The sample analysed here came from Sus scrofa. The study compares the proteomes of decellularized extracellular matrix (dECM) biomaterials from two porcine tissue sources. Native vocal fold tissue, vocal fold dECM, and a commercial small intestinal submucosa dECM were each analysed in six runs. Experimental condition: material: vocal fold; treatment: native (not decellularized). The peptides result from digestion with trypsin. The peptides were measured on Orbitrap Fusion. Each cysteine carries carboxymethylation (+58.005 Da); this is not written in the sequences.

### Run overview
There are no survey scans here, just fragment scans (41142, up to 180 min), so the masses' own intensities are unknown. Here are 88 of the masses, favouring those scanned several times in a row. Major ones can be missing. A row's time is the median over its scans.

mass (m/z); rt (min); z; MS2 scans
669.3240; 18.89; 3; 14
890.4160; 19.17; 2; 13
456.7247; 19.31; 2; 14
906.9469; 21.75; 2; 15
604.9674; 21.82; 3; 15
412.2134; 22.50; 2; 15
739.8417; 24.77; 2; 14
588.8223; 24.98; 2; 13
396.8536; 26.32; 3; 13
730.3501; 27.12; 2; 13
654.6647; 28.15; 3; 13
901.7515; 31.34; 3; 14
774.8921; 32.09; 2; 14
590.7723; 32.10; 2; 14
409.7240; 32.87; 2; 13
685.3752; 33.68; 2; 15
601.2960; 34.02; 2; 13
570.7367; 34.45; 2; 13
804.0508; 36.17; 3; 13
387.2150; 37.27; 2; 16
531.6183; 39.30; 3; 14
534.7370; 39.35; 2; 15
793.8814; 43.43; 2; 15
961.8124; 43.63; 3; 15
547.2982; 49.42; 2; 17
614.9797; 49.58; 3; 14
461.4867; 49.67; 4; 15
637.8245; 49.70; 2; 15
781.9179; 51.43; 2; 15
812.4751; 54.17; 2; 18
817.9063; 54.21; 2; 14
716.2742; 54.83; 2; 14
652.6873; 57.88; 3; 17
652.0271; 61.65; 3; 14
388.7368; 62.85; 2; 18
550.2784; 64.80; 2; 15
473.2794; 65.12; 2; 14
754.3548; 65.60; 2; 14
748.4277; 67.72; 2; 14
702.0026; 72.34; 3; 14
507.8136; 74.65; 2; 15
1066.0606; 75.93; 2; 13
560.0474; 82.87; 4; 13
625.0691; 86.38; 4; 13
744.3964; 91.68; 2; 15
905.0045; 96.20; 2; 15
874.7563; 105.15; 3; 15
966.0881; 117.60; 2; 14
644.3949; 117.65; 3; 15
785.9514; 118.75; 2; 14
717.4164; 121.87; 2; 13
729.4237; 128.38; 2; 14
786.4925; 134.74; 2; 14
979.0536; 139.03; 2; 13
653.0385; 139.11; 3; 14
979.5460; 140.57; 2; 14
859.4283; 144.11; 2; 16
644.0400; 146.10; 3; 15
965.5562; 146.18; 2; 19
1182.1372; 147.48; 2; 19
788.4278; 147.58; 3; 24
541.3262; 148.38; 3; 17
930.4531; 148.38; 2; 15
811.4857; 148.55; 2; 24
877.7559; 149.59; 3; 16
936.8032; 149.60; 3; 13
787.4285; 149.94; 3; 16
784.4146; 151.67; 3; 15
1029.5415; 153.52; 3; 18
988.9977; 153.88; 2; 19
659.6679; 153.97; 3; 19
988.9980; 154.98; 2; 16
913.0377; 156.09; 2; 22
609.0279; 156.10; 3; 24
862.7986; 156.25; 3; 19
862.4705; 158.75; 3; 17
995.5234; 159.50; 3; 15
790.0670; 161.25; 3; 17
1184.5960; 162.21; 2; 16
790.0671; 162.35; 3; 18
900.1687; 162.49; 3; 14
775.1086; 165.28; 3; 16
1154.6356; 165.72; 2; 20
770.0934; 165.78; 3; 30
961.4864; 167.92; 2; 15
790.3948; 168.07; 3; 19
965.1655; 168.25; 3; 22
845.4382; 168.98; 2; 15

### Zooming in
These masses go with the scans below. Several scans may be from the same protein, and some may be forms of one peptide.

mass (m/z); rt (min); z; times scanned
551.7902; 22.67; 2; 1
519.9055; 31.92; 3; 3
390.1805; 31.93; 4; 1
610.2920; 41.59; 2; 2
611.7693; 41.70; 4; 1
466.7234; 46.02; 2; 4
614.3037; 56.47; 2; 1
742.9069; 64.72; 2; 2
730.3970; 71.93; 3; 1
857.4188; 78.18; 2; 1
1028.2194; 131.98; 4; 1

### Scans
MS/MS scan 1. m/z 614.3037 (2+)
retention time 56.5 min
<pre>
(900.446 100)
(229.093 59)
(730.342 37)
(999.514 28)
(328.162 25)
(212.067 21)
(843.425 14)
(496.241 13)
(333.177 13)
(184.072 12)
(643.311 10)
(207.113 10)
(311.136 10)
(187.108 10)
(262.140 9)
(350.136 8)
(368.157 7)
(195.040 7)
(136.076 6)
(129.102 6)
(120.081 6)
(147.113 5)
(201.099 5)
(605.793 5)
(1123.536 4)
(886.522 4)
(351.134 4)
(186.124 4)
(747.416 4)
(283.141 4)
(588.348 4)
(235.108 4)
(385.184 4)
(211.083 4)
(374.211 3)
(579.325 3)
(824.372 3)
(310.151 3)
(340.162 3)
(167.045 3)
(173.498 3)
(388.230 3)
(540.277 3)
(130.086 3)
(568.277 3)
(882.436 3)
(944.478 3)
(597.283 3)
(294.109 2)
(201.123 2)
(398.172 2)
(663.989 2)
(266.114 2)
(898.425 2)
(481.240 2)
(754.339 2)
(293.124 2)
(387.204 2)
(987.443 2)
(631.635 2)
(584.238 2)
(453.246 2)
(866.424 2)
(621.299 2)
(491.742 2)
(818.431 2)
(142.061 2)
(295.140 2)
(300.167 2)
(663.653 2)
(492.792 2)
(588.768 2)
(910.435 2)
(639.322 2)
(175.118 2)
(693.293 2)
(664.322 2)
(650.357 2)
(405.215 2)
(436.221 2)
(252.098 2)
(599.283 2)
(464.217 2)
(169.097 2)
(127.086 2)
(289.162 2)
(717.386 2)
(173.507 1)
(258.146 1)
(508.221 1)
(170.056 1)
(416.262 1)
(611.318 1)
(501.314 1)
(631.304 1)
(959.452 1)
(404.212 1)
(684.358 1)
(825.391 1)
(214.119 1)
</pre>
Best match: NNVGLSFYADK
How sure: 0.99
From: Alpha-1-acid glycoprotein (A0A480W4S2)
Peaks accounted for:
120.08: imm F
129.10: y1-H2O+
130.09: y1-NH3+
136.08: imm Y
147.11: y1+
186.12: int. NV-CO
201.10: a2+
201.12: int. LS
207.11: int. SF-CO
211.08: b2-H2O+
212.07: b2-NH3+
214.12: int. NV
229.09: b2+
235.11: int. SF
258.15: int. GLS
262.14: y2+
300.17: a3+
310.15: b3-H2O+
311.14: b3-NH3+
328.16: b3+
333.18: y3+
350.14: int. YAD
368.16: b4-NH3+
385.18: b4+
398.17: int. SFY
405.22: int. GLSF
481.24: b5-NH3+
496.24: y4+
568.28: b6-NH3+
605.79: precursor-NH3++
643.31: y5+
730.34: y6+
843.43: y7+
882.44: y8-H2O+
900.45: y8+
999.51: y9+

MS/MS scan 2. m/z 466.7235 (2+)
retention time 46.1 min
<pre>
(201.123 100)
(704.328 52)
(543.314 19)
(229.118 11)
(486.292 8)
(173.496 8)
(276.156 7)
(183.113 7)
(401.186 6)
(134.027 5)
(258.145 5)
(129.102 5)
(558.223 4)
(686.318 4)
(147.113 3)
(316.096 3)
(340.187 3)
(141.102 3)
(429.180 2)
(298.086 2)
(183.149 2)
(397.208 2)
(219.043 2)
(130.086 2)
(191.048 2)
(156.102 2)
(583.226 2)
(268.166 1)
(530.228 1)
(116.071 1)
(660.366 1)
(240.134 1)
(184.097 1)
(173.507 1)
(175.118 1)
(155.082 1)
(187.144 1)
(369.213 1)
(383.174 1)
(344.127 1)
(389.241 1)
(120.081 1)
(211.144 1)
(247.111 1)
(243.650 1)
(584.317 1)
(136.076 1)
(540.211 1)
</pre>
Best match: DLCGPLEK
How sure: 0.99
From: Alpha-1-acid glycoprotein (A0A480W4S2)
Peaks accounted for:
129.10: y1-H2O+
130.09: y1-NH3+
147.11: y1+
155.08: int. GP
183.15: int. PL-CO
191.05: int. CG-CO
201.12: a2+
211.14: int. PL
219.04: int. CG
229.12: b2+
243.65: y4++
258.15: y2-H2O+
268.17: int. GPL
276.16: y2+
316.10: int. CGP
340.19: int. PLE
389.24: y3+
397.21: int. GPLE
429.18: int. LCGP
486.29: y4+
543.31: y5+
686.32: y6-H2O+
704.33: y6+

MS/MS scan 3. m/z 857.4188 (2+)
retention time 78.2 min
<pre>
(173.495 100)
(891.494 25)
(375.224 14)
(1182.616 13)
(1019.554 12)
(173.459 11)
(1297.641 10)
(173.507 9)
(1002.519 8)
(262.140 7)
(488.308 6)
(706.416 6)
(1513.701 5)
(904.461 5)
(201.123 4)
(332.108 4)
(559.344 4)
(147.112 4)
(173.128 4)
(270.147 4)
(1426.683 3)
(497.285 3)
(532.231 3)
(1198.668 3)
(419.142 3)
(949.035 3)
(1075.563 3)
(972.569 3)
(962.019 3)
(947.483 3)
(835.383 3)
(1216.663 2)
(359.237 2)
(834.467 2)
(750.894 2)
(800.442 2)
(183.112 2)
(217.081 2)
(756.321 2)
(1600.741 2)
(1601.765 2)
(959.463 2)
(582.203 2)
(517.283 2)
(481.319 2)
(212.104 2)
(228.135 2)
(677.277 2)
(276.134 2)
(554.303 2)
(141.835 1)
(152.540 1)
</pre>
Best match: ISSEDYQGQFAILDK
How sure: 0.99
From: Vitamin K-dependent protein S (A0A8D0MVW2)
Peaks accounted for:
147.11: y1+
173.13: a2+
183.11: b2-H2O+
201.12: b2+
217.08: int. SE
262.14: y2+
270.15: b3-H2O+
276.13: int. QF
332.11: int. SED
375.22: y3+
419.14: int. SSED
488.31: y4+
532.23: b5+
559.34: y5+
677.28: b6-H2O+
706.42: y6+
834.47: y7+
891.49: y8+
1002.52: y9-NH3+
1019.55: y9+
1182.62: y10+
1297.64: y11+
1426.68: y12+
1513.70: y13+
1600.74: y14+

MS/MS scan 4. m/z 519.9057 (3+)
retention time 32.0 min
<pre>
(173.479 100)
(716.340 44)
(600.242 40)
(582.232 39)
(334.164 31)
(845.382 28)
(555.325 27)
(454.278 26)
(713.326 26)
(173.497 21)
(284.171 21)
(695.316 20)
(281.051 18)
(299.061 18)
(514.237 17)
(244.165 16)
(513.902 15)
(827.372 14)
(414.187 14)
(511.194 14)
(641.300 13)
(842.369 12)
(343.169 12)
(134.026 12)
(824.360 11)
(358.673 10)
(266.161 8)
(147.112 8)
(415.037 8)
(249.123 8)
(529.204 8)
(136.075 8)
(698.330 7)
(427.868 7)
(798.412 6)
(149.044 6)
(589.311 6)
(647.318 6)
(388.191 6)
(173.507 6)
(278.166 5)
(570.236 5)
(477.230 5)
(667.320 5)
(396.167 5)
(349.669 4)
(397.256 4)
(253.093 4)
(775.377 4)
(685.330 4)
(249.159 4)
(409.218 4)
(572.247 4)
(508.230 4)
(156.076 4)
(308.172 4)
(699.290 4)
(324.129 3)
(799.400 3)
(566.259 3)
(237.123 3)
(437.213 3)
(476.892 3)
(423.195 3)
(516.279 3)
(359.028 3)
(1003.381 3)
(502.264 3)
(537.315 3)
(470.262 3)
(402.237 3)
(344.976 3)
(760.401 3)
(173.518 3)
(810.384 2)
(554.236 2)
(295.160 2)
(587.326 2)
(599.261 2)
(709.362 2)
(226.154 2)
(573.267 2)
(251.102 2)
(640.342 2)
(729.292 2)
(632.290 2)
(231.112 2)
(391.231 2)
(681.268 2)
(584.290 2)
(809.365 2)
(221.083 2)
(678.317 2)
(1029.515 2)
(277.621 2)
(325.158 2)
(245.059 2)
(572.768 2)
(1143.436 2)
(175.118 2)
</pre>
Best match: EFHDAIECTGIHK
How sure: 0.99
From: Alpha-1-acid glycoprotein (A0A480W4S2)
Peaks accounted for:
147.11: y1+
249.12: a2+
253.09: int. HD
266.16: y2-H2O+
278.17: y5++
284.17: y2+
308.17: int. GIH
324.13: int. HDA
349.67: y6-H2O++
358.67: y6++
396.17: b3-H2O+
397.26: y3+
409.22: int. TGIH
414.19: y7-H2O++
423.20: y7++
427.87: y11+++
437.21: int. HDAI
454.28: y4+
476.89: y12+++
477.23: y12+++ iso1
511.19: b4-H2O+
513.90: precursor-H2O+++
514.24: precursor-H2O+++ iso1
529.20: b4+
537.32: y5-H2O+
555.33: y5+
572.25: a5+
572.77: y10++
573.27: y10++ iso1
582.23: b5-H2O+
600.24: b5+
632.29: y11-H2O++
641.30: y11++
685.33: a6+
695.32: b6-H2O+
698.33: y6-H2O+
713.33: b6+
716.34: y6+
824.36: b7-H2O+
827.37: y7-H2O+
842.37: b7+
845.38: y7+
1003.38: b8+
1143.44: b10-H2O+

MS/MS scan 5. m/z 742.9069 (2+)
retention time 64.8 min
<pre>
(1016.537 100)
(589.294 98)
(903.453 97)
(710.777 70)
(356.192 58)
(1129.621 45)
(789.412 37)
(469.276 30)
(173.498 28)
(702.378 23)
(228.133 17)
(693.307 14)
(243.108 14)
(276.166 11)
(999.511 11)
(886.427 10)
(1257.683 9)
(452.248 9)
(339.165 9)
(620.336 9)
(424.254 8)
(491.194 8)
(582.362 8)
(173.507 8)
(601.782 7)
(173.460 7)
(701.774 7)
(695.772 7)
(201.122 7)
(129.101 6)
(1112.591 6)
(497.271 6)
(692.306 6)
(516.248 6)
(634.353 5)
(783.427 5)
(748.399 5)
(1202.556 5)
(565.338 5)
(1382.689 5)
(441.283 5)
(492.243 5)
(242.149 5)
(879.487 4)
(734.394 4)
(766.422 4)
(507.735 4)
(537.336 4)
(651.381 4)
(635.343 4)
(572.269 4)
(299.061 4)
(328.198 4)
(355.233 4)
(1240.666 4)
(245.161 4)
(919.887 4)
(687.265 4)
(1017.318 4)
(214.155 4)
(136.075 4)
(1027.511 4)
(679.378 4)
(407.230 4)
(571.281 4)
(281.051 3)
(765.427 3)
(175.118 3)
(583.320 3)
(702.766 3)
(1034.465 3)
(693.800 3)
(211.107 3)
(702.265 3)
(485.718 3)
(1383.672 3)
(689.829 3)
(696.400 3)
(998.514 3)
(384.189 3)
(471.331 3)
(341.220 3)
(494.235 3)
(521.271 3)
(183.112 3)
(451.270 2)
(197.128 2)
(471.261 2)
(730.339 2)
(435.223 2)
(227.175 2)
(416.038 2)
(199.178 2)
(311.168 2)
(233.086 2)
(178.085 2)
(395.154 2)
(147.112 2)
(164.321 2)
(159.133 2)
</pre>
Best match: INQLLNSLPSETR
How sure: 0.99
From: Serpin domain-containing protein (A0A8D1YTQ7)
Peaks accounted for:
175.12: y1+
183.11: int. SL-H2O
199.18: int. LL-CO
201.12: int. SL
211.11: b2-NH3+
214.16: int. QL-CO
227.18: int. LL
228.13: b2+
242.15: int. QL
243.11: int. NQ
276.17: y2+
328.20: a3+
339.17: b3-NH3+
341.22: int. LLN
355.23: int. QLL
356.19: b3+
441.28: a4+
451.27: b4-H2O+
452.25: b4-NH3+
469.28: b4+
492.24: y4+
565.34: b5-NH3+
571.28: y5-H2O+
572.27: y5-NH3+
582.36: b5+
589.29: y5+
620.34: y11-H2O++
679.38: b6-NH3+
696.40: b6+
702.38: y6+
734.39: precursor-NH3++
765.43: b7-H2O+
783.43: b7+
789.41: y7+
879.49: b8-NH3+
886.43: y8-NH3+
903.45: y8+
998.51: y9-H2O+
999.51: y9-NH3+
1016.54: y9+
1112.59: y10-NH3+
1129.62: y10+
1240.67: y11-NH3+
1257.68: y11+

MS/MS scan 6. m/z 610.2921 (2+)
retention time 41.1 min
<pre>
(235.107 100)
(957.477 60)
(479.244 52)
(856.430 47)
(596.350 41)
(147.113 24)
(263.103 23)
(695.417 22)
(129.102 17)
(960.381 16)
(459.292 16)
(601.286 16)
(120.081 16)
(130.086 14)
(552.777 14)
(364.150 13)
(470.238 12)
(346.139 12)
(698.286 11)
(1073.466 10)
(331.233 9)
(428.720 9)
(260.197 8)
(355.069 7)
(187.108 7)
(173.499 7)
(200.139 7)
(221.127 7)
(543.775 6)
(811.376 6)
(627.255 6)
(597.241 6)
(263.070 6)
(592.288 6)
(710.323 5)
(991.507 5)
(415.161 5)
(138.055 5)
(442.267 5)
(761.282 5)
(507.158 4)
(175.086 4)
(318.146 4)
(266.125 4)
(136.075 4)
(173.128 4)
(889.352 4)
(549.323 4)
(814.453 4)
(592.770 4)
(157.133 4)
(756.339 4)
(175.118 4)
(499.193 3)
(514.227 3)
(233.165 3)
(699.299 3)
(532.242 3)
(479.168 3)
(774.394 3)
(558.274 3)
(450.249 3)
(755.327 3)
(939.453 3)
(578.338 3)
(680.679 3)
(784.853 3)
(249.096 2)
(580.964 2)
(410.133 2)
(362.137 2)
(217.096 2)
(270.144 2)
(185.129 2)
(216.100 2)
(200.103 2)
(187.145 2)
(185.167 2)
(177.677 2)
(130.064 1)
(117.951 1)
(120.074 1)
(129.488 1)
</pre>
Best match: DFTCVHQALK
How sure: 0.99
From: Serpin domain-containing protein (A0A8D1YTQ7)
Peaks accounted for:
120.08: imm F
129.10: y1-H2O+
130.09: y1-NH3+
147.11: y1+
157.13: int. AL-CO
185.13: int. AL
200.10: int. QA
235.11: a2+
260.20: y2+
263.07: int. TC
263.10: b2+
266.13: int. HQ
331.23: y3+
346.14: b3-H2O+
362.14: int. TCV
364.15: b3+
428.72: y7++
442.27: y4-NH3+
459.29: y4+
470.24: y8-H2O++
479.24: y8++
499.19: int. TCVH
507.16: b4-H2O+
543.78: y9-H2O++
552.78: y9++
596.35: y5+
601.29: precursor-H2O++
695.42: y6+
761.28: b6+
856.43: y7+
889.35: b7+
957.48: y8+
960.38: b8+
1073.47: b9+

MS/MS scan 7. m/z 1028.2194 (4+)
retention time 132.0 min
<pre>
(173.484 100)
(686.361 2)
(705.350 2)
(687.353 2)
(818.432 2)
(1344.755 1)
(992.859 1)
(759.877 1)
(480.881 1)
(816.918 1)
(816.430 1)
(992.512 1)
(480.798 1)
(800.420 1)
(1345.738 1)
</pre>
Best match: no confident match

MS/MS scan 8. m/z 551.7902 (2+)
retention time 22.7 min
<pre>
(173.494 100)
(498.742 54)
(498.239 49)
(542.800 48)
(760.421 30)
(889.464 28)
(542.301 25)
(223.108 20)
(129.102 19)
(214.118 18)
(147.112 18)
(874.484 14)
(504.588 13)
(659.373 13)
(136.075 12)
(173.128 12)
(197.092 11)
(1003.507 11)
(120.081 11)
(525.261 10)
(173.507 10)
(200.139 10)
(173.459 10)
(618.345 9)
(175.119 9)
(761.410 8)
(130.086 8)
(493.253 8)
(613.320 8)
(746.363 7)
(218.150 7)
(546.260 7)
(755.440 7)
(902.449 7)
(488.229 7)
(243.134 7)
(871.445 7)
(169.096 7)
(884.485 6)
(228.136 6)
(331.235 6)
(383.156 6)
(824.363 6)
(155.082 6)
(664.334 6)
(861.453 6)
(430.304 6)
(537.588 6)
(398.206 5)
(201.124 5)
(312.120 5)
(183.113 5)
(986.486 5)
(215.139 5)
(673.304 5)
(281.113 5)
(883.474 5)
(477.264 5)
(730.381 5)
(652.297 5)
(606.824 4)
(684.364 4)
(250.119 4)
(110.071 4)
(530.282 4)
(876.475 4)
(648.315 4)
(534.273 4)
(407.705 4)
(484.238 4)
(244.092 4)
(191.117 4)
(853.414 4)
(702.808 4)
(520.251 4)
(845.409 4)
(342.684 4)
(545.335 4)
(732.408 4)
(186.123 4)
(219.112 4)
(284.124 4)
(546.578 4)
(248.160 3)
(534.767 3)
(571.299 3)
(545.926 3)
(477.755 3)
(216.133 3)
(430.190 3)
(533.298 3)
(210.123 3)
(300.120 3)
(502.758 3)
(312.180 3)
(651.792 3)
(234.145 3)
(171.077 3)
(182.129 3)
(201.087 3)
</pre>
Best match: VNETNDVLAK
How sure: 0.99
From: Coagulation factor XIII A chain (F13A1, A0A8D0SF31)
Peaks accounted for:
129.10: y1-H2O+
130.09: y1-NH3+
147.11: y1+
186.12: a2+
197.09: b2-NH3+
200.14: y2-H2O+
201.12: y2-NH3+
214.12: b2+
218.15: y2+
331.24: y3+
430.30: y4+
493.25: y9-H2O++
545.34: y5+
659.37: y6+
760.42: y7+
871.45: y8-H2O+
889.46: y8+
986.49: y9-NH3+
1003.51: y9+

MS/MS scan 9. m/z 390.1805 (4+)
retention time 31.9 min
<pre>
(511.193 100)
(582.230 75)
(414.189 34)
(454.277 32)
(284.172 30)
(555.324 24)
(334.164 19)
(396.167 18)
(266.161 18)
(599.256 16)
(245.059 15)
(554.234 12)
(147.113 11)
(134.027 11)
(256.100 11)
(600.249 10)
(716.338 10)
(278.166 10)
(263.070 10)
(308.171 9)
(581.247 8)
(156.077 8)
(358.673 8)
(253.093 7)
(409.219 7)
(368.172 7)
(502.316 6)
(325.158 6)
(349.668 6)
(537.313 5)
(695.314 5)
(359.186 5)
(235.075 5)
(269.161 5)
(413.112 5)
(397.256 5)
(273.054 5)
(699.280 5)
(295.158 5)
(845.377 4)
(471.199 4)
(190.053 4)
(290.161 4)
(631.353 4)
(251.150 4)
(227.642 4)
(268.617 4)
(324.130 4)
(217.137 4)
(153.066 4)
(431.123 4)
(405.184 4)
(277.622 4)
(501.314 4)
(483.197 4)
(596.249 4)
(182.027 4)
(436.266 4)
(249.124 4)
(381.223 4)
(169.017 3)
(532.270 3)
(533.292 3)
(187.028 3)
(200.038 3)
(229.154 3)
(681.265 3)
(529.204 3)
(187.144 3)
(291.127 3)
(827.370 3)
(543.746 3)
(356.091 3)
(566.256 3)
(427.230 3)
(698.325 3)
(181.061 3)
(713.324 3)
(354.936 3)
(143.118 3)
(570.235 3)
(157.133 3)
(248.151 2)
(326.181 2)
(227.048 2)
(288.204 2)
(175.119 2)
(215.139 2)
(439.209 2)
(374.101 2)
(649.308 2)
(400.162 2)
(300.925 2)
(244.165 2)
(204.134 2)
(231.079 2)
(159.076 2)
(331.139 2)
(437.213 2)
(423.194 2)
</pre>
The same neutral mass as scan 4, at another charge and at about the same time. Recurring here: scan 4's y3+, y4+, y5+, y5++, y6+, y6++, y7+ and y7++.
Best match: EFHDAIECTGIHK
How sure: 0.99
From: Alpha-1-acid glycoprotein (A0A480W4S2)
Peaks accounted for:
147.11: y1+
159.08: int. TG
227.64: y4++
235.08: int. CT-CO
245.06: int. CT-H2O
249.12: a2+
251.15: int. IH
253.09: int. HD
256.10: b4-H2O++
263.07: int. CT
266.16: y2-H2O+
269.16: y5-H2O++
278.17: y5++
284.17: y2+
308.17: int. GIH
324.13: int. HDA
349.67: y6-H2O++
358.67: y6++
396.17: b3-H2O+
397.26: y3+
400.16: int. FHD
409.22: int. TGIH
414.19: y7-H2O++
423.19: y7++
436.27: y4-H2O+
437.21: int. HDAI
454.28: y4+
471.20: b12+++
511.19: b4-H2O+
529.20: b4+
537.31: y5-H2O+
555.32: y5+
582.23: b5-H2O+
695.31: b6-H2O+
698.33: y6-H2O+
713.32: b6+
716.34: y6+
827.37: y7-H2O+
845.38: y7+

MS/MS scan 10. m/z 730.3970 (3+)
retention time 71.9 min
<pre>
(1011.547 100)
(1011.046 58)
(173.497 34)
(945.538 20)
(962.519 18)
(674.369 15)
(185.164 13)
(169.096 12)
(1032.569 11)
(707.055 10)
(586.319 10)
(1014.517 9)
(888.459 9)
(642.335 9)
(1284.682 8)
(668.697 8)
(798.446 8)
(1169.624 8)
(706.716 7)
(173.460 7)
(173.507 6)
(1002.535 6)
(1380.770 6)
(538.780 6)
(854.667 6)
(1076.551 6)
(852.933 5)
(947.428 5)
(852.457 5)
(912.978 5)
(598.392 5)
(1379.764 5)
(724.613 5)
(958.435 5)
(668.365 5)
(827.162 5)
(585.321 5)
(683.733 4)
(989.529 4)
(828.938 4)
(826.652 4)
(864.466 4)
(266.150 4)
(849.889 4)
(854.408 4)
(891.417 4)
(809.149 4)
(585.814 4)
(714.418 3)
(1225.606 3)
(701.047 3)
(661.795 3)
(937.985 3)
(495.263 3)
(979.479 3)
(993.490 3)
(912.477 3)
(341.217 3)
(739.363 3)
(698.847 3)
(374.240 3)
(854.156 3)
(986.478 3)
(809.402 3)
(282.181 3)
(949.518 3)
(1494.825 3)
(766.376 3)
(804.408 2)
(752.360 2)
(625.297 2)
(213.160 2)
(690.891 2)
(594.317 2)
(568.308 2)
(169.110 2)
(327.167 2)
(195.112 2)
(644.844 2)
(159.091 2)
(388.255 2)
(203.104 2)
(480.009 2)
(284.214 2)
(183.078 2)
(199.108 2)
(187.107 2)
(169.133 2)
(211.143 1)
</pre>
Best match: APPPVAYNPIHSPSYPLAAVK
How sure: 0.99
From: Synaptopodin-2 (SYNPO2, A0A4X1V8J5)
Peaks accounted for:
169.10: b2+
266.15: b3+
282.18: int. PLA
388.26: y4+
585.32: y11++
598.39: y6+
674.37: y19+++
706.72: y20+++
707.06: y20+++ iso1
828.94: y15++
864.47: y16++
945.54: y9+
962.52: y18++
1002.54: b10-H2O+
1011.05: y19++
1011.55: y19++ iso1
1032.57: y10+
1169.62: y11+
1379.76: y13+
1380.77: y13+ iso1

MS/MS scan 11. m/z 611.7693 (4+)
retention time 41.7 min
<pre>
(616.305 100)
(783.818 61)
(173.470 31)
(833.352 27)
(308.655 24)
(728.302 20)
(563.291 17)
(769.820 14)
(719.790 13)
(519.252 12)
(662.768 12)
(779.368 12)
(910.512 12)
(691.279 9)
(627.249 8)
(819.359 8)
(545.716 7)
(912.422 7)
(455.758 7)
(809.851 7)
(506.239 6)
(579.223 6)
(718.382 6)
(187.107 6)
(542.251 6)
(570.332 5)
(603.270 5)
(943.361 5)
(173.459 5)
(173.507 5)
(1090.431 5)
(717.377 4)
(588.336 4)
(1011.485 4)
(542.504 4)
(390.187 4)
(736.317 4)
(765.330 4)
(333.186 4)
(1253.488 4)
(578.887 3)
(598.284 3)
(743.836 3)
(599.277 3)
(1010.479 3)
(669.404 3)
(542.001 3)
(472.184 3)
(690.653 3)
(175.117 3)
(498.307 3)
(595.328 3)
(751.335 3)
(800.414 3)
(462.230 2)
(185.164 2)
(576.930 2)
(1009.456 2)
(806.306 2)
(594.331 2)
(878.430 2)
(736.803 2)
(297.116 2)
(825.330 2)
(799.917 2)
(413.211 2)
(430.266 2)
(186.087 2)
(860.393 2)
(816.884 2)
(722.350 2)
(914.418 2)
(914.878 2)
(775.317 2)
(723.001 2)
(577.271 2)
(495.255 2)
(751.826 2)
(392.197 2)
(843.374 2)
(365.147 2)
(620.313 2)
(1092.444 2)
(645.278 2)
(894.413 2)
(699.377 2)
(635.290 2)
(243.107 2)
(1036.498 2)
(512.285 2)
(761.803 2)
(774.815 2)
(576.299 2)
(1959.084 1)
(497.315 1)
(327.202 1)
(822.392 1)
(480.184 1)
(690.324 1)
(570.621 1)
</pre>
Best match: TREEECHFYAGGQVYPGEASR
How sure: 0.99
From: thioredoxin-dependent peroxiredoxin (A0A480QSA7)
Peaks accounted for:
175.12: y1+
186.09: int. GQ
243.11: int. GGQ
308.66: y6++
333.19: y3+
390.19: y7++
462.23: y4+
472.18: b7++
519.25: y5+
545.72: b8++
598.28: y6-H2O+
599.28: y6-NH3+
616.31: y6+
627.25: b9++
645.28: b5+
662.77: b10++
691.28: b11++
719.79: b12++
728.30: b19+++
774.82: b13-H2O++
775.32: b13-NH3++
779.37: y7+
783.82: b13++
806.31: b6+
833.35: b14++
878.43: y8+
914.88: b15++
943.36: b7+
1090.43: b8+
1253.49: b9+

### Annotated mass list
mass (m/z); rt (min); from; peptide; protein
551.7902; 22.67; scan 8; VNETNDVLAK; F13A1
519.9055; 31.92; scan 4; EFHDAIECTGIHK; Alpha-1-acid glycoprotein (A0A480W4S2)
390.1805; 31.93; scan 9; EFHDAIECTGIHK; Alpha-1-acid glycoprotein (A0A480W4S2)
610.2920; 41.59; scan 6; DFTCVHQALK; Serpin domain-containing protein (A0A8D1YTQ7)
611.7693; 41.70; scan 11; TREEECHFYAGGQVYPGEASR; thioredoxin-dependent peroxiredoxin (A0A480QSA7)
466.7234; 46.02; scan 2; DLCGPLEK; Alpha-1-acid glycoprotein (A0A480W4S2)
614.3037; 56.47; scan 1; NNVGLSFYADK; Alpha-1-acid glycoprotein (A0A480W4S2)
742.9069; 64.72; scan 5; INQLLNSLPSETR; Serpin domain-containing protein (A0A8D1YTQ7)
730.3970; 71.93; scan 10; APPPVAYNPIHSPSYPLAAVK; SYNPO2
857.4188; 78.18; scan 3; ISSEDYQGQFAILDK; Vitamin K-dependent protein S (A0A8D0MVW2)
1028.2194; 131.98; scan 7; no label; -

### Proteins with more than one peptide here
- Scans 1, 2, 4 and 9: 3 peptides of Alpha-1-acid glycoprotein (A0A480W4S2). These scans cover residues 138-148, 158-170 and 181-188 of its 203 residues.
- Scans 5 and 6: 2 peptides of Serpin domain-containing protein (A0A8D1YTQ7). These scans cover residues 244-253 and 316-328 of its 542 residues.